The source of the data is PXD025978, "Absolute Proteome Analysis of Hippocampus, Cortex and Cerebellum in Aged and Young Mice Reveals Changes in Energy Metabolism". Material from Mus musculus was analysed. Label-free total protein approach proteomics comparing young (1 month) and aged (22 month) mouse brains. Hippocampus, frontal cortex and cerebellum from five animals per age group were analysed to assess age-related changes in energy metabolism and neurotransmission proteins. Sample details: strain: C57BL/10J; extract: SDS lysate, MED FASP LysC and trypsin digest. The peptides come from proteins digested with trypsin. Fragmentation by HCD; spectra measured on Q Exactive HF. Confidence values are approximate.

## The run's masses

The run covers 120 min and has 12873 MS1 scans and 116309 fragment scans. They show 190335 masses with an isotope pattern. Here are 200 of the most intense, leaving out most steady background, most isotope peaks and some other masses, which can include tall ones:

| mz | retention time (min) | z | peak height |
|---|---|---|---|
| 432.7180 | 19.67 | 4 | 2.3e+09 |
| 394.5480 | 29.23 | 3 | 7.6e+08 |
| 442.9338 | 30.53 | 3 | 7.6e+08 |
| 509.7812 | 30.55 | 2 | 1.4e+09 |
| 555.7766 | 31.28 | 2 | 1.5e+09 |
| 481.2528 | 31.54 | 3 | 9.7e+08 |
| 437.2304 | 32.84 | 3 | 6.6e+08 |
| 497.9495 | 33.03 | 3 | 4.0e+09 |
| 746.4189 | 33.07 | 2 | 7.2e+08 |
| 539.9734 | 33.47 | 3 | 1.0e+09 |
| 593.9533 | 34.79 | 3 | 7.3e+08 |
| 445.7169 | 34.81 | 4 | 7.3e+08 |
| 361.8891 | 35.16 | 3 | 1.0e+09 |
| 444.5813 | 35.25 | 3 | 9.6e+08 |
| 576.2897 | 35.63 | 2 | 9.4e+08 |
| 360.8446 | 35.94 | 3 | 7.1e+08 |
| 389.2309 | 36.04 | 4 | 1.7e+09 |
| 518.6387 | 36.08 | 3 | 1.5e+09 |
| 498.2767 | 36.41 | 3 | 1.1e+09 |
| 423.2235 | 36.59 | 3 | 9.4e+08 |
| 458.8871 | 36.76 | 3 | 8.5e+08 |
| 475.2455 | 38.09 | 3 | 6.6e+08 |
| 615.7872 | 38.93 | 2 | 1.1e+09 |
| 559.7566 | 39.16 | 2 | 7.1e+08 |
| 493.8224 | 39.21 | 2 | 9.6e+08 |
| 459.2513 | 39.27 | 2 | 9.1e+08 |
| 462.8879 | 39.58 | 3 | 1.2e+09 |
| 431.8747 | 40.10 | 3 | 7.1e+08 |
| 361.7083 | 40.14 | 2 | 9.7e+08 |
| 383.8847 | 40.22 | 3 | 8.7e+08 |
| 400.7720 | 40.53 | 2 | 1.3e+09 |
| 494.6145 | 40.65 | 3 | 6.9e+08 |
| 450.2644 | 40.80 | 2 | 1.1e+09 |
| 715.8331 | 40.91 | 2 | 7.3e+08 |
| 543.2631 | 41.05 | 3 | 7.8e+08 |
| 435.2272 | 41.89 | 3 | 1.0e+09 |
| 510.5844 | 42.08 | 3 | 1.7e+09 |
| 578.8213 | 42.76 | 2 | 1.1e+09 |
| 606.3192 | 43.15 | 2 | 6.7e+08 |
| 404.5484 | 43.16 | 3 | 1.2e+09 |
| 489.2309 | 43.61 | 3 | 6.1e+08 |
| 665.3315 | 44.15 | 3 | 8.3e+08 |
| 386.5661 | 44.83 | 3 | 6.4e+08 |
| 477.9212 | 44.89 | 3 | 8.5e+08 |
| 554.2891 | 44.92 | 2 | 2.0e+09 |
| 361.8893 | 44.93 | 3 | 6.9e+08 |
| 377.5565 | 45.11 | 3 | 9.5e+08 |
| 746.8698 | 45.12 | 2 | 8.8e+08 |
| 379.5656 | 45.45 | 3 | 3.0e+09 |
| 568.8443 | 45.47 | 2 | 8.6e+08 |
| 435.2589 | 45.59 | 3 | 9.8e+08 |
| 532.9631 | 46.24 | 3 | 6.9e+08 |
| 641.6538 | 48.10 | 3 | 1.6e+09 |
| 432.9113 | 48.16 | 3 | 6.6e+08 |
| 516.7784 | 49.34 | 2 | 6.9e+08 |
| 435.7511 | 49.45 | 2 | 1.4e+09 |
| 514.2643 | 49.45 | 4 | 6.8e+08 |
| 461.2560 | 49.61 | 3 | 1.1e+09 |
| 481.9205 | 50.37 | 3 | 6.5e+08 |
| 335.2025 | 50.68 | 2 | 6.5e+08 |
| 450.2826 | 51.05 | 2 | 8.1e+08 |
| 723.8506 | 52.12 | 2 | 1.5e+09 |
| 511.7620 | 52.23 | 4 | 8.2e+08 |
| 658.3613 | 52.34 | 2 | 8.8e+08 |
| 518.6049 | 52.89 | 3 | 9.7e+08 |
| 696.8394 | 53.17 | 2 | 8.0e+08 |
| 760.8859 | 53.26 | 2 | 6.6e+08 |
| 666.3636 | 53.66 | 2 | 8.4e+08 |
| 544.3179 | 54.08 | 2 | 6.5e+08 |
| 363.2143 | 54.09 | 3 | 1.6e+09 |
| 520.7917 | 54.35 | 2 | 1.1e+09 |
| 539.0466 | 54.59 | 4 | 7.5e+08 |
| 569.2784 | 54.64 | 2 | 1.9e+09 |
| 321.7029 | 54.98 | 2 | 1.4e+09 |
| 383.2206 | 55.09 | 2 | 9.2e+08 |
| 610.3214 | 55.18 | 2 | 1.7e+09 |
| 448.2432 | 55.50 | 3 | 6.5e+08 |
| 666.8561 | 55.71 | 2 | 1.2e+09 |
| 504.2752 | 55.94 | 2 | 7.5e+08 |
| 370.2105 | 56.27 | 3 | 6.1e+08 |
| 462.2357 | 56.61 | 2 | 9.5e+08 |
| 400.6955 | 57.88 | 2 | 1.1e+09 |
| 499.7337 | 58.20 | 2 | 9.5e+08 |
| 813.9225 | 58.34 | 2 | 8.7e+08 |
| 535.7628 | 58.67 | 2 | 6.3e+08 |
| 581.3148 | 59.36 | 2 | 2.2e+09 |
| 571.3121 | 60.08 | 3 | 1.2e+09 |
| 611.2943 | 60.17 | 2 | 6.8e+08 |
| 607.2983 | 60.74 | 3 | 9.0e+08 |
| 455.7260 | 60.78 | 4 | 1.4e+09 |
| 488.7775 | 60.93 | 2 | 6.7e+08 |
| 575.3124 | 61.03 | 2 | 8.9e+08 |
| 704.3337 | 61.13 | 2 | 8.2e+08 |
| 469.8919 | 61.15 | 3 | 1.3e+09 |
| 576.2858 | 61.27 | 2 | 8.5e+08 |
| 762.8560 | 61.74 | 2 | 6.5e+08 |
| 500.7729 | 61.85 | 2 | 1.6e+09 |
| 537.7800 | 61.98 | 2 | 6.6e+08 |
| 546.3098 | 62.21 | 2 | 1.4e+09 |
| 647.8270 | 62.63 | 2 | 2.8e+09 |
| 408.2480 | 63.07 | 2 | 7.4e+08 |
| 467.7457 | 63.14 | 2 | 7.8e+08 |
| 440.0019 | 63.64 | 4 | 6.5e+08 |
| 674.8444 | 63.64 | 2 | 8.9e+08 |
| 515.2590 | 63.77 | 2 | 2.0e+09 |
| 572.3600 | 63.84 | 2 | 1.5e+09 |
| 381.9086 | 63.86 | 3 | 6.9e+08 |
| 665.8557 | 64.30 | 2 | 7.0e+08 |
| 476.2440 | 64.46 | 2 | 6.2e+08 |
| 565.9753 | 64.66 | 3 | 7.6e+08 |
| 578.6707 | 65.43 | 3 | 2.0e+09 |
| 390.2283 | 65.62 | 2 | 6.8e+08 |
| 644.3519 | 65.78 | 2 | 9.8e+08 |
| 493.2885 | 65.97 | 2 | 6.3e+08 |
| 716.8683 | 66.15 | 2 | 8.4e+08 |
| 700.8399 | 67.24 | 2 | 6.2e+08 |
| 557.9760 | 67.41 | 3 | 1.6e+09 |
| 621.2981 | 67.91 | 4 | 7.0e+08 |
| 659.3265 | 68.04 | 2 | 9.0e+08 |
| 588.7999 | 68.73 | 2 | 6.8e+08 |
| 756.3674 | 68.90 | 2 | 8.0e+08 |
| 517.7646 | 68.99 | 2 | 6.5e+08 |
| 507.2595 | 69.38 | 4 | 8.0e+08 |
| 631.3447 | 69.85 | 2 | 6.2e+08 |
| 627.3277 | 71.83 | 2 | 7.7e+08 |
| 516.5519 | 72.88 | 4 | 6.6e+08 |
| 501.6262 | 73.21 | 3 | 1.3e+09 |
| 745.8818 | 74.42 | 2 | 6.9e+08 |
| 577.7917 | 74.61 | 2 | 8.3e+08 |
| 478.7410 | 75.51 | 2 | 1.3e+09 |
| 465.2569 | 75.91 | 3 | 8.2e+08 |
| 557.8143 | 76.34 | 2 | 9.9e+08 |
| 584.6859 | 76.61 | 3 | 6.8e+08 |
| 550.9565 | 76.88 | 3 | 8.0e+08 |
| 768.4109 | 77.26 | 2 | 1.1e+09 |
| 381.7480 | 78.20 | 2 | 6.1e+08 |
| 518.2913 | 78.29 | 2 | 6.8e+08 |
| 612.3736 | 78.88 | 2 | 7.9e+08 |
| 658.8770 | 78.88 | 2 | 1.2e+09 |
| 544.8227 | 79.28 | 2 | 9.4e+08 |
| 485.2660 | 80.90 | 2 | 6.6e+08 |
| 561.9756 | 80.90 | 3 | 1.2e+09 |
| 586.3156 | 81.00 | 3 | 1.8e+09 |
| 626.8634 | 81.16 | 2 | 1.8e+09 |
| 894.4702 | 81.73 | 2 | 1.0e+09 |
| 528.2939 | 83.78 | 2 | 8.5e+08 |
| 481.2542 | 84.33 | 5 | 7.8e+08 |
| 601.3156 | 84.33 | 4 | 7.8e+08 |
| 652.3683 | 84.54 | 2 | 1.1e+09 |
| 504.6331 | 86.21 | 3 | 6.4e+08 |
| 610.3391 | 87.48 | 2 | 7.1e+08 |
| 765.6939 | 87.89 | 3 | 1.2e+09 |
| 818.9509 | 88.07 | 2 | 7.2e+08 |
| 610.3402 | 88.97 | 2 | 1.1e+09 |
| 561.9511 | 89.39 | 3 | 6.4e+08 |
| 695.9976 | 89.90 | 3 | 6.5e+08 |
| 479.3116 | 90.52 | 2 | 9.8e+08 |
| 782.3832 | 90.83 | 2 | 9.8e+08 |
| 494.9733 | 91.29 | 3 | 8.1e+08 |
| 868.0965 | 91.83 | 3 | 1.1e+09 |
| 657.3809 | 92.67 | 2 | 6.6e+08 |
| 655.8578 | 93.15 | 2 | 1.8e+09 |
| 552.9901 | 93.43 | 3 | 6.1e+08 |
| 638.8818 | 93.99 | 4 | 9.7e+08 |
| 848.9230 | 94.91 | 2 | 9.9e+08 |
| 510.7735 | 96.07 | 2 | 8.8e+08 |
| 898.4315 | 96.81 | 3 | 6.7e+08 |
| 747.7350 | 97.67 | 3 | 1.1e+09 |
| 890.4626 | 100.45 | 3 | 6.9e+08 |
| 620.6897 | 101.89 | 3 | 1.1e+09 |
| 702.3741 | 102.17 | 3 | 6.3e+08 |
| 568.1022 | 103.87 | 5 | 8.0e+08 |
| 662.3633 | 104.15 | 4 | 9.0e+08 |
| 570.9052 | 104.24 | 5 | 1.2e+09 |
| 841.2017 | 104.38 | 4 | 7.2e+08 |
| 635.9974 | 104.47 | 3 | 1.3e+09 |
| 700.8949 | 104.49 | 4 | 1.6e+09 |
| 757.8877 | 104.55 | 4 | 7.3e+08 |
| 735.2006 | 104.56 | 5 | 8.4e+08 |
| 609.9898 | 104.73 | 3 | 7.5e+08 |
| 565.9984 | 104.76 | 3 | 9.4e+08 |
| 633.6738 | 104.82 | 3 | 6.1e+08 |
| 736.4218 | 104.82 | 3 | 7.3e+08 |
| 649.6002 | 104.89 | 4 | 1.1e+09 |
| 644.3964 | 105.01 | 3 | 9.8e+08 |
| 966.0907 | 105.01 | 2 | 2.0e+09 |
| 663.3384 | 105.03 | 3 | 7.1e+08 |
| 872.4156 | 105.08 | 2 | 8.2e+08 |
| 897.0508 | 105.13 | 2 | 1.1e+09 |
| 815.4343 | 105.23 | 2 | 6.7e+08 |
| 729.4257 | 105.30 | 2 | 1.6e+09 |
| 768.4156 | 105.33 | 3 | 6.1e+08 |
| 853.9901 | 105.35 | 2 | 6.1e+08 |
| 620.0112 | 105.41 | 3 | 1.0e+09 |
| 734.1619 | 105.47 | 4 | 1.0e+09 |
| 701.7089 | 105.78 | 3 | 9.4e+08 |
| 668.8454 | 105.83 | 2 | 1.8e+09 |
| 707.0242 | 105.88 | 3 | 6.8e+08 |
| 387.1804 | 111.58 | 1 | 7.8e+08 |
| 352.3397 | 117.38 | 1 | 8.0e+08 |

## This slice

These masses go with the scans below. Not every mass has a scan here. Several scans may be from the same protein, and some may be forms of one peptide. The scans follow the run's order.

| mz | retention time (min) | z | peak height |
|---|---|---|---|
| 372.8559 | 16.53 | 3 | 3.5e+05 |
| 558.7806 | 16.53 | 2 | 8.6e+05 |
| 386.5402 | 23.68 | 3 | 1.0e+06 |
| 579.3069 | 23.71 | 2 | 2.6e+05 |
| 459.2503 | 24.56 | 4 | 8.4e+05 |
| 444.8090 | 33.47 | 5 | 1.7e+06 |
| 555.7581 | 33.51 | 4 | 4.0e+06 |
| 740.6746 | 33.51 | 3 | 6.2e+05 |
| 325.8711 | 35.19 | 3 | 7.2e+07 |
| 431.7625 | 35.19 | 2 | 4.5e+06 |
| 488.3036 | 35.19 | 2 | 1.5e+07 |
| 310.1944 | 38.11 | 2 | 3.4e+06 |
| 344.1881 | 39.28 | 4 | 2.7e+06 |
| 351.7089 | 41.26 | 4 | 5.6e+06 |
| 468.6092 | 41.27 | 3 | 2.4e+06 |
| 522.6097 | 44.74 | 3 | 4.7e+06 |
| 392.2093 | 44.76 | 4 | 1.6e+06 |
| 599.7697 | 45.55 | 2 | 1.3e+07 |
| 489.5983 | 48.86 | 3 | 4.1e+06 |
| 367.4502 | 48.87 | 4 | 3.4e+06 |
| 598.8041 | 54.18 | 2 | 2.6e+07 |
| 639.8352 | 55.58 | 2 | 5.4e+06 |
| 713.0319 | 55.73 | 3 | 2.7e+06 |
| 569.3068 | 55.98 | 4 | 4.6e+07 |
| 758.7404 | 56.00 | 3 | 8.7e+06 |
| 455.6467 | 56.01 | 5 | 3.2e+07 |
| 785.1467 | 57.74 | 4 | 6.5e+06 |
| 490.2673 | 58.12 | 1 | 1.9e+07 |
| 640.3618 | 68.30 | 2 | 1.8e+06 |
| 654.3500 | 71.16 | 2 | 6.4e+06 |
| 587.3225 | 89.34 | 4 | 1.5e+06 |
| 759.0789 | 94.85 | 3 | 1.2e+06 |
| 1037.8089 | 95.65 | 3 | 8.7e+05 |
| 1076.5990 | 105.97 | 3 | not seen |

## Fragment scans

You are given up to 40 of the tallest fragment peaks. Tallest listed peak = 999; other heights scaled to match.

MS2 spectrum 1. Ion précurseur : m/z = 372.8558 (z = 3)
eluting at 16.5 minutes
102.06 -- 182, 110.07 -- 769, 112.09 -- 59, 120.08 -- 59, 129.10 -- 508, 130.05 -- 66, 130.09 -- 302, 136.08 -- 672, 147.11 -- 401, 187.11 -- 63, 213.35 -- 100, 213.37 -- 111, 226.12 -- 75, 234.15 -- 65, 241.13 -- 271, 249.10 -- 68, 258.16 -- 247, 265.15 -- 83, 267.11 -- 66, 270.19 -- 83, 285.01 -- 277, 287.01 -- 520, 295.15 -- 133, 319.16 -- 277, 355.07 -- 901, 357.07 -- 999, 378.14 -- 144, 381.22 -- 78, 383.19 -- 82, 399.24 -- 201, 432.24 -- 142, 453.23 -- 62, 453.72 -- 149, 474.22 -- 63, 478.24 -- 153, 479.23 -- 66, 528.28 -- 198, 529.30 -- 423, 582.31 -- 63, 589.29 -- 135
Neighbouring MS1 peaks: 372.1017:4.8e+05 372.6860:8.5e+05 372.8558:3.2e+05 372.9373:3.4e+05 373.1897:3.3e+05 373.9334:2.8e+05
Interpretation: RLEEPEESK, near certain
Source protein: Eukaryotic translation initiation factor 3 subunit J-A (Eif3j1, Q3UGC7) (or a close relative)
Peak annotations: 129.10 (y1-H2O), 147.11 (y1), 130.09 (y1-NH3), 399.24 (b3), 528.28 (b4), 102.06 (imm. E), 589.29 (y5), 295.15 (y5++), 270.19 (b2), 381.22 (b3-H2O), 234.15 (y2), 474.22 (y4-H2O), 112.09 (imm. R-NH3)

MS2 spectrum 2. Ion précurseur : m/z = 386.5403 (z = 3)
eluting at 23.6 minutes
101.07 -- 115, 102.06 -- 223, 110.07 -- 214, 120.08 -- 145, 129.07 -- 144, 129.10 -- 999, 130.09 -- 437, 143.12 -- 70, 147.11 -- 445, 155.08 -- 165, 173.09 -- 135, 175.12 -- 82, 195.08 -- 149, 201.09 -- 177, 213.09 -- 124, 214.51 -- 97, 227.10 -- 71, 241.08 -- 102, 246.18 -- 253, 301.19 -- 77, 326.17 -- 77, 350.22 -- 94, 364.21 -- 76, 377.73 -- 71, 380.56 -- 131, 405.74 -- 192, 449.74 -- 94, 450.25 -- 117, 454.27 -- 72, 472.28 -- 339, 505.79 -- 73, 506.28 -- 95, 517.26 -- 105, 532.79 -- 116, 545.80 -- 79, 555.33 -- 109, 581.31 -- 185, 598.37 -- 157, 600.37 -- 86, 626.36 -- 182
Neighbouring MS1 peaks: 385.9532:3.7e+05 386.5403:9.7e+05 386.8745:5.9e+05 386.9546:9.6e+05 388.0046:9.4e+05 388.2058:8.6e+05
Interpretation: EEAEVKPEVK, near certain
Source protein: Eukaryotic translation initiation factor 3 subunit J-A (Eif3j1, Q3UGC7) (or a close relative)
Peak annotations: 129.10 (y1-H2O), 147.11 (y1), 130.09 (y1-NH3), 472.28 (y4), 246.18 (y2), 102.06 (a1), 405.74 (y7-H2O++), 241.08 (b2-H2O), 350.22 (y6++), 600.37 (y5), 326.17 (int PEV), 505.79 (y9-H2O++), 454.27 (y4-H2O)

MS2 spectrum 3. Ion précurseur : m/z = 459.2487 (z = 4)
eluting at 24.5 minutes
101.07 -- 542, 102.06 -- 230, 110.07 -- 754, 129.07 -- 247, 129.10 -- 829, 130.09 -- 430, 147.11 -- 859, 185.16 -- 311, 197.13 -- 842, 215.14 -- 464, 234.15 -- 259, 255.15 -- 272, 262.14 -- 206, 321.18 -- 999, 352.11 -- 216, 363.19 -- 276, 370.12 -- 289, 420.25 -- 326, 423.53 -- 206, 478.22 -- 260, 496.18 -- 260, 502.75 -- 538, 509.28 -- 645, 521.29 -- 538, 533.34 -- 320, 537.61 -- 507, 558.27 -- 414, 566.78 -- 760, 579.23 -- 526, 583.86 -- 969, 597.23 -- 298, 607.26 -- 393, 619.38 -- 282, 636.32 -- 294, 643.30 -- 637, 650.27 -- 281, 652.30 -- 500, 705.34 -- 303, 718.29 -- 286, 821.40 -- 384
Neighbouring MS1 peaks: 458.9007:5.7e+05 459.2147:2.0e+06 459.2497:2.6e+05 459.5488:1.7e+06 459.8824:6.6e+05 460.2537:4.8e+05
Interpretation: HQDDTATATRHLRIAK, very likely
Source protein: Coiled-coil and C2 domain-containing protein 1A (Cc2d1a, Q8K1A6)
Peak annotations: 583.86 (y10++), 147.11 (y1), 129.10 (y1-H2O), 110.07 (imm. H), 101.07 (imm. Q), 130.09 (y1-NH3), 533.34 (y9++), 597.23 (b5), 619.38 (y11++), 650.27 (b6-H2O), 496.18 (b4)

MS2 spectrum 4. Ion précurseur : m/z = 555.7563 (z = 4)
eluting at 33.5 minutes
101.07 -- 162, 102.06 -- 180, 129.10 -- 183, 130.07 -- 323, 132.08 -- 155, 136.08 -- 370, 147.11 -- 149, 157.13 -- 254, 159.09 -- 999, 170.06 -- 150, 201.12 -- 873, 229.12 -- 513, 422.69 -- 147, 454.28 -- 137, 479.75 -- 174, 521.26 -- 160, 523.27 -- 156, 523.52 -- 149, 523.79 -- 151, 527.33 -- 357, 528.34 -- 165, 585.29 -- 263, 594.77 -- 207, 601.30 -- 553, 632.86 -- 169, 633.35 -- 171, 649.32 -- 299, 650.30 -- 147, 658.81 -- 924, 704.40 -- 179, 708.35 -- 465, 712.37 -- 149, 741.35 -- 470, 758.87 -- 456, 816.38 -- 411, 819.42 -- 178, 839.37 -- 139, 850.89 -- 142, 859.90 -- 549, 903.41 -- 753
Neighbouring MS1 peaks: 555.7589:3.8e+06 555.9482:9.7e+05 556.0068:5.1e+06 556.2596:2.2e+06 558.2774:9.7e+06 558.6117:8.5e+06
Interpretation: VEWSSDTVDNEHMGRRSSK, very likely
Source protein: E3 ubiquitin-protein ligase PPP1R11 (Ppp1r11, Q8K1L5)
Peak annotations: 159.09 (imm. W), 658.81 (y11++), 201.12 (a2), 903.41 (y16++), 601.30 (y10++), 859.90 (y15++), 229.12 (b2), 708.35 (y12++), 758.87 (y13++), 816.38 (y14++), 129.10 (y1-H2O), 102.06 (imm. E), 479.75 (y8++), 147.11 (y1), 850.89 (y15-H2O++)

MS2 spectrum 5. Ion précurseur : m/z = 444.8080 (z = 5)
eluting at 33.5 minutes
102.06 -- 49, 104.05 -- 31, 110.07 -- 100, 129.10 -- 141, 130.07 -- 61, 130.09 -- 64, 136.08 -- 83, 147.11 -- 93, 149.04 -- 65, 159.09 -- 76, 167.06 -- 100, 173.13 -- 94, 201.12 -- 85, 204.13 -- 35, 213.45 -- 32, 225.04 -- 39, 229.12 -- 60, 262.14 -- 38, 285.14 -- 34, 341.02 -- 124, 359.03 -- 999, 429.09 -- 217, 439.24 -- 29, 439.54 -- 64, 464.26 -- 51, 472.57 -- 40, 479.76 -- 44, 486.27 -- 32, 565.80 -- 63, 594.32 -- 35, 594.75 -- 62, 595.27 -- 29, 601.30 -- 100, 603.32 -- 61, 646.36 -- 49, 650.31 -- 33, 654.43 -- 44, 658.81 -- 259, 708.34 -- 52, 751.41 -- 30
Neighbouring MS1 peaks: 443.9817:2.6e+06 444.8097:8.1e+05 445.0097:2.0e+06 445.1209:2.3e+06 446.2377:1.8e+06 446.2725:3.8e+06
Same neutral mass as scan 4, at another charge and at about the same time. Recurring here: scan 4's b2, y1, y8++, y10++, y11++ and y12++.
Interpretation: VEWSSDTVDNEHMGRRSSK, very likely
Source protein: E3 ubiquitin-protein ligase PPP1R11 (Ppp1r11, Q8K1L5)
Peak annotations: 658.81 (y11++), 129.10 (y1-H2O), 110.07 (imm. H), 601.30 (y10++), 147.11 (y1), 201.12 (a2), 159.09 (imm. W), 130.09 (y1-NH3), 229.12 (b2), 708.34 (y12++), 102.06 (imm. E), 479.76 (y8++), 472.57 (y12+++), 104.05 (imm. M)

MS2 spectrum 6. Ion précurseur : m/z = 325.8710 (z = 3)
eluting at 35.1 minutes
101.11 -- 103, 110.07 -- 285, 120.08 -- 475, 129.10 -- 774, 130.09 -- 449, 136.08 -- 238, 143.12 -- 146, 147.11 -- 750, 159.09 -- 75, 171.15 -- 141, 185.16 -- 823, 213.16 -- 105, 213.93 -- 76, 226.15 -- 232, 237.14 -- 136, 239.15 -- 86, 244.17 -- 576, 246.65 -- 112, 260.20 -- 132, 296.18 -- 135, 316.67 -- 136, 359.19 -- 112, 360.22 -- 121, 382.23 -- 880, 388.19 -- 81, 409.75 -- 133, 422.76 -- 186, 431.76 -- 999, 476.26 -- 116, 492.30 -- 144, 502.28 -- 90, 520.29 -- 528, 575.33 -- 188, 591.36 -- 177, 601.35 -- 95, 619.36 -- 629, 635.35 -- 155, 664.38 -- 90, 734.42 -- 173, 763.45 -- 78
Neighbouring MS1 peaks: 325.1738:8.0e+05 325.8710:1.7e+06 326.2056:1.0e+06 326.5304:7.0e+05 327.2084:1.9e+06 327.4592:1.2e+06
Interpretation: LVVRYTPK, near certain
Source protein: Protein lin-7 homolog C (Lin7c, O88952) (or a close relative)
Peak annotations: 431.76 (y7++), 382.23 (y6++), 185.16 (a2), 129.10 (y1-H2O), 147.11 (y1), 244.17 (y2), 520.29 (int VRYT), 130.09 (y1-NH3), 136.08 (imm. Y), 226.15 (b4-NH3++), 422.76 (y7-H2O++), 213.16 (b2), 101.11 (imm. K), 664.38 (y5), 763.45 (y6)

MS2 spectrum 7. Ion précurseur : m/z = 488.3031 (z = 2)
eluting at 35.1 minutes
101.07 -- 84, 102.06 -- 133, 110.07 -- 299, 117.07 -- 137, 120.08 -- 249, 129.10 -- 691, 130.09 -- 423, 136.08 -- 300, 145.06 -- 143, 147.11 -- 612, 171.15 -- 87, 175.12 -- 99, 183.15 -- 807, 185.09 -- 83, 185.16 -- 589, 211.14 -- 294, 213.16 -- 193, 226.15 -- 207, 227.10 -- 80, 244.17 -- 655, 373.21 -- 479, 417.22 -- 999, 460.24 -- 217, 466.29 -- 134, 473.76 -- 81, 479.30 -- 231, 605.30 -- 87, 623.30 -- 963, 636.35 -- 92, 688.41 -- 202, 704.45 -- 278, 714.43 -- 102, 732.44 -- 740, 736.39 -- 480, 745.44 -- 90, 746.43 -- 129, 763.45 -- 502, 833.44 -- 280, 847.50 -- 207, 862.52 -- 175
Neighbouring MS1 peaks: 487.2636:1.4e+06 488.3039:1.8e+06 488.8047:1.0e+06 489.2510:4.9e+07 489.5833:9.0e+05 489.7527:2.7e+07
The same neutral mass as scan 6, at another charge and at about the same time. Recurring here: scan 6's b2, y1, y2 and y6.
Interpretation: LVVRYTPK, near certain
Source protein: Protein lin-7 homolog C (Lin7c, O88952) (or a close relative)
Peak annotations: 732.44 (b6), 129.10 (y1-H2O), 244.17 (y2), 147.11 (y1), 185.16 (a2), 763.45 (y6), 130.09 (y1-NH3), 136.08 (imm. Y), 704.45 (a6), 479.30 (prec-H2O++), 226.15 (b4-NH3++), 213.16 (b2), 862.52 (y7), 714.43 (b6-H2O), 745.44 (y6-H2O)

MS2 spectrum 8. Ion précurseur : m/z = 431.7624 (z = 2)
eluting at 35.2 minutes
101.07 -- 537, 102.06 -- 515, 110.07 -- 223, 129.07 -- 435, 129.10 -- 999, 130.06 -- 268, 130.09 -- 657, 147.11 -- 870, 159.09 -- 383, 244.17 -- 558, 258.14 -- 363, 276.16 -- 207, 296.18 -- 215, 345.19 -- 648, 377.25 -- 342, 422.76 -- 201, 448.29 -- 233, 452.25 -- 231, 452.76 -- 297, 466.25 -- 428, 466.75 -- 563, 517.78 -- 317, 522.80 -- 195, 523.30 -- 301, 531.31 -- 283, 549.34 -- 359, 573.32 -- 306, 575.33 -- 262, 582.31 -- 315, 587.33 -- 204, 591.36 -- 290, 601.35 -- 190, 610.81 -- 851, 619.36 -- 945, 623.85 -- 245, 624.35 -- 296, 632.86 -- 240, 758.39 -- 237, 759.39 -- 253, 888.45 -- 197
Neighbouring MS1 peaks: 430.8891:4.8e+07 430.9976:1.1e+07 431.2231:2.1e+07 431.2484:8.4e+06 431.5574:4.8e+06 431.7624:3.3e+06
Interpretation: VVRYTPK, long shot
Source protein: Protein lin-7 homolog C (Lin7c, O88952) (or a close relative), if the peptide is right
Peak annotations: 129.10 (y1-H2O), 619.36 (b5), 147.11 (y1), 130.09 (y1-NH3), 244.17 (y2), 591.36 (a5), 422.76 (prec-H2O++), 601.35 (b5-H2O)

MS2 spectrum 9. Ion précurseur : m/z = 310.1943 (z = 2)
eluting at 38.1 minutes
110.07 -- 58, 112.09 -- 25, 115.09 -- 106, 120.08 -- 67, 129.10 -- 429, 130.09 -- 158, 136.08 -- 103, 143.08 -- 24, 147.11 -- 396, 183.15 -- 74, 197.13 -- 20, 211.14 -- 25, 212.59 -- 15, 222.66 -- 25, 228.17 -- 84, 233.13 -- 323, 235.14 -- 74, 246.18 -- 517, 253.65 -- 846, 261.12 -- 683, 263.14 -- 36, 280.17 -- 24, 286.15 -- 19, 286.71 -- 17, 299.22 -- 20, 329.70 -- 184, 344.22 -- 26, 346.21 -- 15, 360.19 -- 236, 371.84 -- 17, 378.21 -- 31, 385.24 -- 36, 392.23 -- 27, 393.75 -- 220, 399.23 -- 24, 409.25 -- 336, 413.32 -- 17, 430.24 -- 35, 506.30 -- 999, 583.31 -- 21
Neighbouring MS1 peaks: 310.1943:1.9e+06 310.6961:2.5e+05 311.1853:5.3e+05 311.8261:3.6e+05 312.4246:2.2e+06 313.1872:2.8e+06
Interpretation: no reliable match

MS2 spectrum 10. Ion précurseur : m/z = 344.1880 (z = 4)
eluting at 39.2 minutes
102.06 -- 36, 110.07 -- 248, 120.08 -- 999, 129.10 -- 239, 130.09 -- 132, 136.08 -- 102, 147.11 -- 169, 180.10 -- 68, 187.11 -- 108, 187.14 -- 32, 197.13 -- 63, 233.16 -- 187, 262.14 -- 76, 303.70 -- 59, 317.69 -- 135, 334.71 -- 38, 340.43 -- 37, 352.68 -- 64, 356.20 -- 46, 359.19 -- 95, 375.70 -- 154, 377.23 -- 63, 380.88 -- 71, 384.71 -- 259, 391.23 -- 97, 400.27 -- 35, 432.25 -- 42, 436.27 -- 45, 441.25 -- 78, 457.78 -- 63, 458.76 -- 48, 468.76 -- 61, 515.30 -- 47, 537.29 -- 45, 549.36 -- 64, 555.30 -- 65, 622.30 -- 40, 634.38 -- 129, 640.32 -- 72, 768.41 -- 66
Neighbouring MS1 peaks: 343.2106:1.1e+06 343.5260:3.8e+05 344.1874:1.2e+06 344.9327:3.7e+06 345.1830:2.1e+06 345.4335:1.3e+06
Interpretation: VRLQHFYAPDK, near certain
Source protein: Rho guanine nucleotide exchange factor 10 (Arhgef10, Q8C033)
Peak annotations: 120.08 (b2-NH3++), 110.07 (imm. H), 129.10 (y1-H2O), 147.11 (y1), 317.69 (b5++), 130.09 (y1-NH3), 634.38 (b5), 136.08 (imm. Y), 391.23 (b6++), 359.19 (y3), 262.14 (y2), 180.10 (y3++)

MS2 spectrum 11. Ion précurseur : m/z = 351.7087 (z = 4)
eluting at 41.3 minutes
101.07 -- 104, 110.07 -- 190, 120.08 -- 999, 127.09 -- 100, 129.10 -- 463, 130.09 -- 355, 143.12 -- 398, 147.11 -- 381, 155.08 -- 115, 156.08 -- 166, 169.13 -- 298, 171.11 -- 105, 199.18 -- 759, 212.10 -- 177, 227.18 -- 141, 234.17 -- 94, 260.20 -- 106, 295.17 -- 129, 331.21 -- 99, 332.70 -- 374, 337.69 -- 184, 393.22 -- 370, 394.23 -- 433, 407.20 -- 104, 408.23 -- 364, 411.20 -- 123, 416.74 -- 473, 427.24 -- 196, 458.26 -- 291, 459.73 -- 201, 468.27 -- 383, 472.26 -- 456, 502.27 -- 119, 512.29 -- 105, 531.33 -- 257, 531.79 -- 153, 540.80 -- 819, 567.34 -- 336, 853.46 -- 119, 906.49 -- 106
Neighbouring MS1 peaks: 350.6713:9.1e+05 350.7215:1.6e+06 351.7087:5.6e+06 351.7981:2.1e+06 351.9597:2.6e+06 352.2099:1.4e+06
Interpretation: IIPGGIADRHGGLK, very likely
Source protein: Protein lin-7 homolog C (Lin7c, O88952)
Peak annotations: 540.80 (y11++), 199.18 (a2), 129.10 (y1-H2O), 147.11 (y1), 393.22 (y12+++), 130.09 (y1-NH3), 427.24 (y8++), 110.07 (imm. H), 212.10 (int PGG), 531.79 (y11-H2O++), 227.18 (b2), 295.17 (y12++++), 853.46 (y8), 260.20 (y2), 512.29 (y10++)

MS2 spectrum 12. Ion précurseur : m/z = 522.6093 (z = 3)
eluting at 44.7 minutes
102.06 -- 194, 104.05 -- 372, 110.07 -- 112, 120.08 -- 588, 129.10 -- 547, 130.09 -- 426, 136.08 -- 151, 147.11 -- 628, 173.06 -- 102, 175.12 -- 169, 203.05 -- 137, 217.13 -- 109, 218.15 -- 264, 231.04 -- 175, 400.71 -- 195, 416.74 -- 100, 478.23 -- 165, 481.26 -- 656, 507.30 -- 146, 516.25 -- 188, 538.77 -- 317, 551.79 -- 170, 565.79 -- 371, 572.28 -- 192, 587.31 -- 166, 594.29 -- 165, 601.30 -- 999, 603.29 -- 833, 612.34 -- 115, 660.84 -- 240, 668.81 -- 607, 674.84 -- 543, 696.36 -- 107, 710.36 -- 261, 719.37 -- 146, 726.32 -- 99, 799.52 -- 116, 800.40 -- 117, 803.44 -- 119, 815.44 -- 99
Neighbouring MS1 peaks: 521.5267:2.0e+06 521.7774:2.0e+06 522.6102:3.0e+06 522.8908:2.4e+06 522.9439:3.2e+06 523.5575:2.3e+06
Interpretation: RRMLEEESVAFAK, very likely
Source protein: Septin-10 (Septin10, Q8C650)
Peak annotations: 601.30 (b10++), 147.11 (y1), 120.08 (imm. F), 129.10 (y1-H2O), 674.84 (b11++), 130.09 (y1-NH3), 104.05 (imm. M), 565.79 (b9++), 218.15 (y2), 710.36 (b12++), 102.06 (imm. E), 516.25 (b8++)

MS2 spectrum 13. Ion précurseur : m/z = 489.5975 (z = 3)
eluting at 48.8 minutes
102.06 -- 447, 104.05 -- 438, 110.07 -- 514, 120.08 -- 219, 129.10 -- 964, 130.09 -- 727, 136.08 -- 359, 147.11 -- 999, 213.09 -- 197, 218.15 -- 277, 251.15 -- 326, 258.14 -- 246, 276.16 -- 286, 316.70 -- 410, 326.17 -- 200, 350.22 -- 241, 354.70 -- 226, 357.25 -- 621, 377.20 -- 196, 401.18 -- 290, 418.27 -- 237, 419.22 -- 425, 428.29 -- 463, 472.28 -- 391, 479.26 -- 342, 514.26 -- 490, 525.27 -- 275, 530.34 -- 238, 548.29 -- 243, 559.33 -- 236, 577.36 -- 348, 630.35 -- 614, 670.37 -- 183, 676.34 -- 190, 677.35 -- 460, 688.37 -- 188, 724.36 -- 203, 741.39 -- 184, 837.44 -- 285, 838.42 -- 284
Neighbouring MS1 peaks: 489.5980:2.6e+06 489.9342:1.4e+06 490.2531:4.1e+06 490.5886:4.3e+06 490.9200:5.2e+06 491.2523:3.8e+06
Interpretation: LGLRHMEPDLSAK, near certain
Source protein: Evolutionarily conserved signaling intermediate in Toll pathway, mitochondrial (Ecsit, Q9QZH6)
Peak annotations: 147.11 (y1), 129.10 (y1-H2O), 130.09 (y1-NH3), 630.35 (y6), 110.07 (imm. H), 677.35 (y12++), 102.06 (imm. E), 104.05 (imm. M), 419.22 (b7++), 577.36 (b5), 837.44 (b7), 218.15 (y2), 525.27 (b9++), 258.14 (y5-H2O++), 418.27 (y4), 354.70 (b6++), 326.17 (int PDL), 213.09 (int PD)
Apparently also in the isolation window: HLVESTNEMAPLK/3 at m/z 490.25, with 251.15 (b2), 350.22 (b3), 357.25 (y3), 428.29 (y4), 479.26 (b4), 559.33 (y5), 688.37 (y6)

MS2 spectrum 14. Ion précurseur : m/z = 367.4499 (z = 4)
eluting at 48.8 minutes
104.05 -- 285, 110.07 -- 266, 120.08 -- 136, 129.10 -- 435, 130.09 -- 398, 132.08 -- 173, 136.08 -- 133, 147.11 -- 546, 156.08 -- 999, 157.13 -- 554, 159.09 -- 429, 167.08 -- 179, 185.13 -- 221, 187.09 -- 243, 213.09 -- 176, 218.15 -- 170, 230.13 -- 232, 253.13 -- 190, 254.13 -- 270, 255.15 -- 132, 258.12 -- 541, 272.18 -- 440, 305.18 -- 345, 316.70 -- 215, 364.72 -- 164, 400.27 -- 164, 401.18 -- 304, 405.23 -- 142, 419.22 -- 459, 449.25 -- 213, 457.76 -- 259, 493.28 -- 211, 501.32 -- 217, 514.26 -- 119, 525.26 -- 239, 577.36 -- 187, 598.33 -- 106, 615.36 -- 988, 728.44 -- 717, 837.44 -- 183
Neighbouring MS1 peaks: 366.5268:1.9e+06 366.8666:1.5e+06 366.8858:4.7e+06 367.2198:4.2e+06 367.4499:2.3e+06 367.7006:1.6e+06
The same neutral mass as scan 13, at another charge and at about the same time. The peaks in common include scan 13's b5, b7, b7++, b9++, y1 and y2.
Interpretation: LGLRHMEPDLSAK, near certain
Source protein: Evolutionarily conserved signaling intermediate in Toll pathway, mitochondrial (Ecsit, Q9QZH6)
Peak annotations: 147.11 (y1), 419.22 (b7++), 129.10 (y1-H2O), 130.09 (y1-NH3), 305.18 (y3), 104.05 (imm. M), 110.07 (imm. H), 525.26 (b9++), 577.36 (b5), 837.44 (b7), 218.15 (y2)

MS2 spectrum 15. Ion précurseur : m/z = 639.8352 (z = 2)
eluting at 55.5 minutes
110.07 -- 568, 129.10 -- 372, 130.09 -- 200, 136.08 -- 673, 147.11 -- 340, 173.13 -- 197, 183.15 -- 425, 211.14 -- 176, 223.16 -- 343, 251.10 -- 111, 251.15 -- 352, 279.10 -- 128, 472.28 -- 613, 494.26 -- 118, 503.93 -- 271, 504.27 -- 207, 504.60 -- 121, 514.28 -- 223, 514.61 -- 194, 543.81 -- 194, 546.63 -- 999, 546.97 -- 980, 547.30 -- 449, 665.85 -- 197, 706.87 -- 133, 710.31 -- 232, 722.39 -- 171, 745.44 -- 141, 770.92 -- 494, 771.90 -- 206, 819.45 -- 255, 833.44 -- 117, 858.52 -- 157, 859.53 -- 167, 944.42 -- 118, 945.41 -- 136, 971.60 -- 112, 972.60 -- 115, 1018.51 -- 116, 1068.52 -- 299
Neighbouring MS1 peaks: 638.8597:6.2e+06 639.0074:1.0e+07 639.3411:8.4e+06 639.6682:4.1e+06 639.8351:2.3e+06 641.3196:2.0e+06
Interpretation: not identified

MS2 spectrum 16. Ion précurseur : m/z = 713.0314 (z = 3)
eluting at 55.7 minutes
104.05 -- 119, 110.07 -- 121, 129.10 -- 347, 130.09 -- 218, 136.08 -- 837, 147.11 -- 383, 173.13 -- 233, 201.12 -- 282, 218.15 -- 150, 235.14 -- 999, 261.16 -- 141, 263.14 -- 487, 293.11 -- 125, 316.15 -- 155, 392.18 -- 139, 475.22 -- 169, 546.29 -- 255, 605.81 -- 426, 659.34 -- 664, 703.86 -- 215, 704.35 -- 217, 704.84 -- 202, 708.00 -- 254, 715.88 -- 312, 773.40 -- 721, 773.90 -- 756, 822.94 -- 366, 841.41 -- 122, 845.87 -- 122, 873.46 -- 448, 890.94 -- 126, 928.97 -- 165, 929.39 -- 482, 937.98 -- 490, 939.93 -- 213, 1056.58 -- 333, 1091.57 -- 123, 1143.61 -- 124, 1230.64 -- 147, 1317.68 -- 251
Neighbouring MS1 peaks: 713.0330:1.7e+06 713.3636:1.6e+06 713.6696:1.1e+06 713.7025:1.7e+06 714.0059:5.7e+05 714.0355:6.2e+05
Interpretation: VYETVDISSSPEVRANATAK, near certain
Source protein: Protein lin-7 homolog C (Lin7c, O88952)
Peak annotations: 235.14 (a2), 136.08 (imm. Y), 773.90 (y15++ iso1), 773.40 (y15++), 659.34 (y13++), 937.98 (y18++), 263.14 (b2), 873.46 (y17++), 147.11 (y1), 822.94 (y16++), 129.10 (y1-H2O), 1056.58 (y10), 715.88 (y14++), 201.12 (y2-NH3), 1317.68 (y13), 130.09 (y1-NH3), 475.22 (b4-H2O), 928.97 (y18-H2O++), 316.15 (int TVD), 218.15 (y2), 1230.64 (y12), 392.18 (b3), 293.11 (int YE), 1143.61 (y11)

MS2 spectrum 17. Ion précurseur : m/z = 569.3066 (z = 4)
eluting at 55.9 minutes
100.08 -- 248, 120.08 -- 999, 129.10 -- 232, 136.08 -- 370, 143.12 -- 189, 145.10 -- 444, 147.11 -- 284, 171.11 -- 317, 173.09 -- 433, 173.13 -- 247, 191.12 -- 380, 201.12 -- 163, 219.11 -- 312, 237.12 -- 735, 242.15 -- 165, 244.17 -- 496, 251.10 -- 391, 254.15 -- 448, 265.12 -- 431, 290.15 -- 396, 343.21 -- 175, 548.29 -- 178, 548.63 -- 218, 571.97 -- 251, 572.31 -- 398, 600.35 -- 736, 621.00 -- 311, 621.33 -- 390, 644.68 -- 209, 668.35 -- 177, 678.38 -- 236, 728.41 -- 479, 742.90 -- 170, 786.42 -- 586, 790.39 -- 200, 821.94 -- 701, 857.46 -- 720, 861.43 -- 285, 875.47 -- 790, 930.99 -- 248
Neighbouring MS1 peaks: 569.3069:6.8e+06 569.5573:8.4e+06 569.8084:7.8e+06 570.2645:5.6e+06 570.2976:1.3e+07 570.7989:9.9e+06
Interpretation: ATVAAFAASEGHSHPRVVELPK, near certain
Source protein: Protein lin-7 homolog C (Lin7c, O88952) (or a close relative)
Peak annotations: 120.08 (imm. F), 857.46 (y16++), 821.94 (y15++), 786.42 (y14++), 244.17 (y2), 254.15 (b3-H2O), 145.10 (a2), 173.09 (b2), 572.31 (y16+++ iso1), 290.15 (int AAF), 621.33 (y17+++ iso1), 191.12 (int AF-CO), 171.11 (int VA), 219.11 (int AF), 621.00 (y17+++), 147.11 (y1), 571.97 (y16+++), 930.99 (y17++), 173.13 (int TV-CO), 678.38 (y12++), 129.10 (y1-H2O), 548.63 (y15+++ iso1), 644.68 (y18+++), 143.12 (int VA-CO), 548.29 (y15+++), 668.35 (y19+++), 742.90 (y13++), 242.15 (int VAA), 201.12 (int TV)

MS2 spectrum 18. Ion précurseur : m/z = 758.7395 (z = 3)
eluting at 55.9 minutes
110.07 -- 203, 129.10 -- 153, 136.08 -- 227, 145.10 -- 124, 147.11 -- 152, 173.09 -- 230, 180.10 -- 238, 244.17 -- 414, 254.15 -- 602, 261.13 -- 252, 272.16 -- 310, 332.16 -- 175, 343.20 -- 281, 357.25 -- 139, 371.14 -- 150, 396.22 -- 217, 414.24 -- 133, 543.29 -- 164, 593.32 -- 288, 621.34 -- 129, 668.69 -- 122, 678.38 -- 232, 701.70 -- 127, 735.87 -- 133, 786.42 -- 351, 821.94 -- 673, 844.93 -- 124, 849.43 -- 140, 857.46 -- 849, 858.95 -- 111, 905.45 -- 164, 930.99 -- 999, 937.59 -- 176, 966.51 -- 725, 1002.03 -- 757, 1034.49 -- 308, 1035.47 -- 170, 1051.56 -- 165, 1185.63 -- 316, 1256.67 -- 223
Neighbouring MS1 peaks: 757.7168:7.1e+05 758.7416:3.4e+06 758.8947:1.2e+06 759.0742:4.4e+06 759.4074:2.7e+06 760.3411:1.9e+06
The same neutral mass as scan 17, in a different charge state and at about the same time. Shared peaks include that scan's b2, y1, y2, y12++, y14++, y15++, y16++ and y17++.
Interpretation: ATVAAFAASEGHSHPRVVELPK, near certain
Source protein: Protein lin-7 homolog C (Lin7c, O88952) (or a close relative)
Peak annotations: 930.99 (y17++), 857.46 (y16++), 1002.03 (y19++), 966.51 (y18++), 821.94 (y15++), 254.15 (b3-H2O), 244.17 (y2), 786.42 (y14++), 272.16 (b3), 343.20 (b4), 678.38 (y12++), 173.09 (b2), 396.22 (b5-H2O), 110.07 (imm. H), 937.59 (y8), 1051.56 (y20++), 543.29 (b6-H2O), 129.10 (y1-H2O), 147.11 (y1), 357.25 (y3), 414.24 (b5), 145.10 (a2)

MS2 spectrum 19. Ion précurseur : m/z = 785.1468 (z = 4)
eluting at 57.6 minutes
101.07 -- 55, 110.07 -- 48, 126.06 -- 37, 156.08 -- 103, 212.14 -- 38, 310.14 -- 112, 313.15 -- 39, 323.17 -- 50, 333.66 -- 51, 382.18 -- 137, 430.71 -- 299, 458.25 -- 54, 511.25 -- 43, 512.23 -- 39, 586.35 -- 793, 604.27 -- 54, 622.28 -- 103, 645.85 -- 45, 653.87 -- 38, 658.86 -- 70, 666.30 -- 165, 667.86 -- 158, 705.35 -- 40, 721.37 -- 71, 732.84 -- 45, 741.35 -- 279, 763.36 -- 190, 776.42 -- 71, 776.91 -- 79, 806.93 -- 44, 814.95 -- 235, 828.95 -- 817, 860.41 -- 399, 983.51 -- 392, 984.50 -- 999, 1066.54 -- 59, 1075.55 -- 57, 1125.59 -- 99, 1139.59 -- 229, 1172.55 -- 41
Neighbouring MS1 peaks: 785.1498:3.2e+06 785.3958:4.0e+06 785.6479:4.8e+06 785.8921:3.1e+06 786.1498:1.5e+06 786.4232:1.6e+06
Interpretation: GRRPTTPAPTPTTPPQPPDPSQPPPGPMQH, very likely
Source protein: E3 ubiquitin-protein ligase PPP1R11 (Ppp1r11, Q8K1L5)
Peak annotations: 828.95 (b16++), 860.41 (y8), 983.51 (b19++), 430.71 (y8++), 741.35 (y14++), 1139.59 (b22++), 763.36 (y7), 666.30 (y6), 667.86 (b13++), 382.18 (y7++), 310.14 (int PPD), 156.08 (y1), 622.28 (int PPDPSQ), 658.86 (b13-H2O++), 1066.54 (b21-H2O++), 1075.55 (b21++), 101.07 (imm. Q), 333.66 (y6++), 323.17 (int PPQ), 110.07 (imm. H), 732.84 (y14-NH3++), 1172.55 (y11), 313.15 (int PSQ), 512.23 (y4)

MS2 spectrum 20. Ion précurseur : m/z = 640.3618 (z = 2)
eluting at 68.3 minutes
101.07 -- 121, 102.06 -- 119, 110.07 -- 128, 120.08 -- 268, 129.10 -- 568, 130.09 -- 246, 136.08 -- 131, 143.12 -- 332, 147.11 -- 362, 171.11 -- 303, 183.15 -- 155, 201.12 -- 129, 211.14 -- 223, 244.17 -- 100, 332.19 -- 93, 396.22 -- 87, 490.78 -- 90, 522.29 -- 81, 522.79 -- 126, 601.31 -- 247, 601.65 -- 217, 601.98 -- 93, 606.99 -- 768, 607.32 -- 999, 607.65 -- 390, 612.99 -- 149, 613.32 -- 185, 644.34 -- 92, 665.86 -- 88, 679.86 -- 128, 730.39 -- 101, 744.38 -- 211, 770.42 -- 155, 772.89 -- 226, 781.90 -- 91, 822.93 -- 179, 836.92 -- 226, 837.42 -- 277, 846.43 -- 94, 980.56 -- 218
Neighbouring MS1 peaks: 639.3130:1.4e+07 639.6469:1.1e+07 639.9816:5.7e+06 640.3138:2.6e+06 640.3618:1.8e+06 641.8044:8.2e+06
Interpretation: AVEPLMPVAQPK, likely
Source protein: Coiled-coil and C2 domain-containing protein 1A (Cc2d1a, Q8K1A6), if the peptide is right
Peak annotations: 129.10 (y1-H2O), 147.11 (y1), 143.12 (a2), 171.11 (b2), 130.09 (y1-NH3), 980.56 (y9), 770.42 (y7), 101.07 (imm. Q), 102.06 (imm. E), 244.17 (y2), 490.78 (y9++), 396.22 (int PVAQ)

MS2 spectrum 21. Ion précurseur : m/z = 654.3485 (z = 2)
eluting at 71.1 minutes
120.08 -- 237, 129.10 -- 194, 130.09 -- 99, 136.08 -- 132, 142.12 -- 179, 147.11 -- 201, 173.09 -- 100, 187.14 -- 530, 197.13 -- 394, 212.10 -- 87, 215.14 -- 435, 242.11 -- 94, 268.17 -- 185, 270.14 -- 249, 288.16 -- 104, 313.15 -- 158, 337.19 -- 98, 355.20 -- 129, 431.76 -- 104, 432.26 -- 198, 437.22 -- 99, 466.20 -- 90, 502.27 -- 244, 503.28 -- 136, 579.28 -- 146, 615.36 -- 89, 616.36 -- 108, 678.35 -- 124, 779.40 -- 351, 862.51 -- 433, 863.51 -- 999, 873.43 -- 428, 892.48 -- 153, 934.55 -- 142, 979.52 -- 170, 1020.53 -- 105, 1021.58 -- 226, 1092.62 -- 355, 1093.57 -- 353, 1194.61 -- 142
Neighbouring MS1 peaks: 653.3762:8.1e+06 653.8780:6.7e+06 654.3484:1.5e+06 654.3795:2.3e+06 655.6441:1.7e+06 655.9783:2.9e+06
Interpretation: ITNSLTVLCSEK, near certain
Source protein: Eukaryotic translation initiation factor 3 subunit J-A (Eif3j1, Q3UGC7) (or a close relative)
Peak annotations: 187.14 (a2), 215.14 (b2), 197.13 (b2-H2O), 1093.57 (y10), 779.40 (y7), 147.11 (y1), 129.10 (y1-H2O), 979.52 (y9), 892.48 (y8), 579.28 (y5), 1194.61 (y11), 678.35 (y6), 130.09 (y1-NH3), 466.20 (y4)

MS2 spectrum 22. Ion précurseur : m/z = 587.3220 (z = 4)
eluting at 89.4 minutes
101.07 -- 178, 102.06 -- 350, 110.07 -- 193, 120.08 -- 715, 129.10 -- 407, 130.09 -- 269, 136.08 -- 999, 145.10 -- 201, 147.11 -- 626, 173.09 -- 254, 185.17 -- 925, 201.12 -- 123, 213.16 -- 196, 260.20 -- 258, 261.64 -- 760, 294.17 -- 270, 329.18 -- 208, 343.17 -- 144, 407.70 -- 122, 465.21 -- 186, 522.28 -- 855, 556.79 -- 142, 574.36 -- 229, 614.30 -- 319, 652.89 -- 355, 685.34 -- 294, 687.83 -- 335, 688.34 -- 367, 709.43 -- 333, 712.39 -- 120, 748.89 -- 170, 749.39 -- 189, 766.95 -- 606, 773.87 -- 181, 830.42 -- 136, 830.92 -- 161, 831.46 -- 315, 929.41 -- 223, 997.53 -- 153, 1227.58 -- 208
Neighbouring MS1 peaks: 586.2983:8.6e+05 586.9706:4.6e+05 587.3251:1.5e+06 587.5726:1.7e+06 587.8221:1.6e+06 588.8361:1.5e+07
Interpretation: RHLDYEDLGRLQYLSQVLK, near certain
Source protein: Cholesterol 24-hydroxylase (Cyp46a1, Q9WVK8)
Peak annotations: 136.08 (imm. Y), 522.28 (b4), 261.64 (b4++), 147.11 (y1), 766.95 (y13++), 129.10 (y1-H2O), 652.89 (y11++), 102.06 (imm. E), 709.43 (y12++), 831.46 (y14++), 685.34 (b5), 294.17 (b2), 130.09 (y1-NH3), 260.20 (y2), 574.36 (y5), 929.41 (b7), 110.07 (imm. H), 749.39 (b12++ iso1), 465.21 (b7++), 101.07 (imm. Q), 748.89 (b12++), 830.92 (b13++ iso1), 343.17 (b5++), 830.42 (b13++), 201.12 (int LS), 407.70 (b6++)

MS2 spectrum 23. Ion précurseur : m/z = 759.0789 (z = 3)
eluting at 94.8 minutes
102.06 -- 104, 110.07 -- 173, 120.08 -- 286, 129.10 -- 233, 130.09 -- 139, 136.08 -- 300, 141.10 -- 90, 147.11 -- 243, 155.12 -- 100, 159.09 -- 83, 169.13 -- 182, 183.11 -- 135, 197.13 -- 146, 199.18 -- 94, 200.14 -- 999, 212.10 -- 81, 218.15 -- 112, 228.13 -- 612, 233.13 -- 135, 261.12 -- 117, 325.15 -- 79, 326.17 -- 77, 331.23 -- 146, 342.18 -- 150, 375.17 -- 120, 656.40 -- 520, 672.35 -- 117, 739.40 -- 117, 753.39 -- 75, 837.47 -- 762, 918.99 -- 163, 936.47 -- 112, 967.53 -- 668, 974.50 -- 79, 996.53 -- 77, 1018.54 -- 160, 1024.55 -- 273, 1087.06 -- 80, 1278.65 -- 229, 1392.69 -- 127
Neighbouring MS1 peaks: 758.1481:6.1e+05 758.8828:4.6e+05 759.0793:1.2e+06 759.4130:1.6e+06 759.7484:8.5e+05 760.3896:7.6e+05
Interpretation: NINPYPVPRDLPQDPLDLAK, near certain
Source protein: Evolutionarily conserved signaling intermediate in Toll pathway, mitochondrial (Ecsit, Q9QZH6)
Peak annotations: 200.14 (a2), 837.47 (y15++), 967.53 (y17++), 228.13 (b2), 656.40 (y6), 136.08 (imm. Y), 1024.55 (y18++), 147.11 (y1), 129.10 (y1-H2O), 169.13 (int PV-CO), 918.99 (y16++), 342.18 (b3), 331.23 (y3), 197.13 (int PV), 130.09 (y1-NH3), 233.13 (int PY-CO), 375.17 (int NPY), 261.12 (int PY), 739.40 (y13++), 218.15 (y2), 212.10 (int NP), 325.15 (b3-NH3), 326.17 (int DLP), 996.53 (y9), 753.39 (prec-NH3+++)

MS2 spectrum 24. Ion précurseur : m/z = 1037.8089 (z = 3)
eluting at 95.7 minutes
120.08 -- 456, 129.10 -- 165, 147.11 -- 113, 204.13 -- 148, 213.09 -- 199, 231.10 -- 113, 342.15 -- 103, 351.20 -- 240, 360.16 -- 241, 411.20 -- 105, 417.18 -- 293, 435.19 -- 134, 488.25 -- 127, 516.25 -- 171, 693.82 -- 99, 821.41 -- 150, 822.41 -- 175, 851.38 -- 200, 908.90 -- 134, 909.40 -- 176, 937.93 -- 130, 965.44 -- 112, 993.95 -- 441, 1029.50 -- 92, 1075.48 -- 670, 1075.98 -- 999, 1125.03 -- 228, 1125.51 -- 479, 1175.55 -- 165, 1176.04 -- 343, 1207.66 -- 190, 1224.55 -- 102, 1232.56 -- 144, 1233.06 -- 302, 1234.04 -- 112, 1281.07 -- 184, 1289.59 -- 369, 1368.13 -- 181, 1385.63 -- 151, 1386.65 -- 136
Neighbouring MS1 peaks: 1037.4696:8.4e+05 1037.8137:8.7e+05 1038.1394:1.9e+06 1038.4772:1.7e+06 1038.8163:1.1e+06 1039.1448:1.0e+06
Interpretation: ETFGVNNTVYGIDAMNPSSRDDFTEFGK, near certain
Source protein: Eukaryotic translation initiation factor 3 subunit J-A (Eif3j1, Q3UGC7) (or a close relative)
Peak annotations: 1075.98 (y19++ iso1), 1075.48 (y19++), 1125.51 (b10), 120.08 (imm. F), 993.95 (y18++), 1289.59 (y23++), 1176.04 (y21++ iso1), 1233.06 (y22++ iso1), 417.18 (b4-H2O), 360.16 (b3-H2O), 351.20 (y3), 1125.03 (y20++), 851.38 (y15++), 213.09 (b2-H2O), 1281.07 (y23-NH3++), 909.40 (y16++ iso1), 516.25 (b5-H2O), 1175.55 (y21++), 129.10 (y1-H2O), 1385.63 (y12), 204.13 (y2), 1232.56 (y22++), 908.90 (y16++), 435.19 (b4), 231.10 (b2), 147.11 (y1), 965.44 (y17++)

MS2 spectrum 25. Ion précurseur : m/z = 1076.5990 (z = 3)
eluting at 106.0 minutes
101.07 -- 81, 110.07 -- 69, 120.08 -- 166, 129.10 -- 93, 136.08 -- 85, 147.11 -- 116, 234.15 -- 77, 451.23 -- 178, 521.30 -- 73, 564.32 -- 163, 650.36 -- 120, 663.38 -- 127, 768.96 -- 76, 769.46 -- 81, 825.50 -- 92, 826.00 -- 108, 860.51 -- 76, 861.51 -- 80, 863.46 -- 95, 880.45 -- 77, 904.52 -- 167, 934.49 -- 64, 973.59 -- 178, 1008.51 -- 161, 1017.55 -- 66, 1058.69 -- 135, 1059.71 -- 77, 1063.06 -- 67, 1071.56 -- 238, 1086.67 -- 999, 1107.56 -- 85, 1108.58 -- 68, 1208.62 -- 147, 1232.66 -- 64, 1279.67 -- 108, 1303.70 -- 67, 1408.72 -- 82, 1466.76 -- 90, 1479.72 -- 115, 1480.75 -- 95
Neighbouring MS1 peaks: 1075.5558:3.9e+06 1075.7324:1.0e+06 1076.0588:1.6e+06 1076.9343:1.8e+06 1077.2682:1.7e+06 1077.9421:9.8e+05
Interpretation: no reliable match

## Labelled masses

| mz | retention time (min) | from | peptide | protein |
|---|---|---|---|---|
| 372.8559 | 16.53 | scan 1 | RLEEPEESK | Eif3j1 (or a close relative) |
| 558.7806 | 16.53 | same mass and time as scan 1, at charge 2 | RLEEPEESK | Eif3j1 (or a close relative) |
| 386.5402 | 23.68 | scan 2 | EEAEVKPEVK | Eif3j1 (or a close relative) |
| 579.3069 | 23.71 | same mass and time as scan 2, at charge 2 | EEAEVKPEVK | Eif3j1 (or a close relative) |
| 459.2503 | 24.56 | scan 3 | HQDDTATATRHLRIAK | Cc2d1a |
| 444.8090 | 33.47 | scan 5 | VEWSSDTVDNEHMGRRSSK | Ppp1r11 |
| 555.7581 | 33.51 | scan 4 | VEWSSDTVDNEHMGRRSSK | Ppp1r11 |
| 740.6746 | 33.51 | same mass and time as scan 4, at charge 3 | VEWSSDTVDNEHMGRRSSK | Ppp1r11 |
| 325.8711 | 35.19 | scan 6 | LVVRYTPK | Lin7c (or a close relative) |
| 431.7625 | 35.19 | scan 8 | VVRYTPK (only a guess) | Lin7c (or a close relative), if the peptide is right |
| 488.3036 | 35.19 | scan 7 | LVVRYTPK | Lin7c (or a close relative) |
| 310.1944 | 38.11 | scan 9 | unassigned | - |
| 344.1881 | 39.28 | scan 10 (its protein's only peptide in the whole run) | VRLQHFYAPDK | Arhgef10 (rests on one peptide) |
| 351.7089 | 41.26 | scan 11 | IIPGGIADRHGGLK | Lin7c |
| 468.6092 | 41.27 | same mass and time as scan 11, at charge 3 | IIPGGIADRHGGLK | Lin7c |
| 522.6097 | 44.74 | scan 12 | RRMLEEESVAFAK | Septin10 |
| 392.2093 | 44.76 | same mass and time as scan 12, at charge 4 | RRMLEEESVAFAK | Septin10 |
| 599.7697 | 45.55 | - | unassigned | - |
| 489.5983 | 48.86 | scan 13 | LGLRHMEPDLSAK | Ecsit |
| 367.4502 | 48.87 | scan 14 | LGLRHMEPDLSAK | Ecsit |
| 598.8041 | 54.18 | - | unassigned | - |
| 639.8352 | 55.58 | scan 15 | unassigned | - |
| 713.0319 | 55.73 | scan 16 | VYETVDISSSPEVRANATAK | Lin7c |
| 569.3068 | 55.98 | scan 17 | ATVAAFAASEGHSHPRVVELPK | Lin7c (or a close relative) |
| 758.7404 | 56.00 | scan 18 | ATVAAFAASEGHSHPRVVELPK | Lin7c (or a close relative) |
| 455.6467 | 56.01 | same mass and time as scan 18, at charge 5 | ATVAAFAASEGHSHPRVVELPK | Lin7c (or a close relative) |
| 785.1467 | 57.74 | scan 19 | GRRPTTPAPTPTTPPQPPDPSQPPPGPMQH | Ppp1r11 |
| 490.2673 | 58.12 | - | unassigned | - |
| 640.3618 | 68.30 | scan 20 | AVEPLMPVAQPK (uncertain) | Cc2d1a, if the peptide is right |
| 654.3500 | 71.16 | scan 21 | ITNSLTVLCSEK | Eif3j1 (or a close relative) |
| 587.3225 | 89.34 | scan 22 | RHLDYEDLGRLQYLSQVLK | Cyp46a1 |
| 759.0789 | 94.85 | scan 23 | NINPYPVPRDLPQDPLDLAK | Ecsit |
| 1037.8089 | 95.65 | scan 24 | ETFGVNNTVYGIDAMNPSSRDDFTEFGK | Eif3j1 (or a close relative) |
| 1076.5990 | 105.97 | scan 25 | unassigned | - |

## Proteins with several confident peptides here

- Scans 1, 2, 21 and 24: 4 peptides of Eukaryotic translation initiation factor 3 subunit J-A (Eif3j1, Q3UGC7). These scans cover residues 64-73, 101-109, 137-164 and 202-213 of its 261 residues. Each could also come from a close relative.
- Scans 4, 5 and 19: 2 peptides of E3 ubiquitin-protein ligase PPP1R11 (Ppp1r11, Q8K1L5). These scans cover residues 46-64 and 102-131 of its 131 residues.
- Scans 6, 7, 11, 16, 17 and 18: 4 peptides of Protein lin-7 homolog C (Lin7c, O88952). These scans cover residues 57-98, 122-135 and 169-176 of its 197 residues. 2 of the peptides could also come from a close relative. Scan 8 may belong here too.
- Scans 13, 14 and 23: 2 peptides of Evolutionarily conserved signaling intermediate in Toll pathway, mitochondrial (Ecsit, Q9QZH6). These scans cover residues 209-241 of its 435 residues.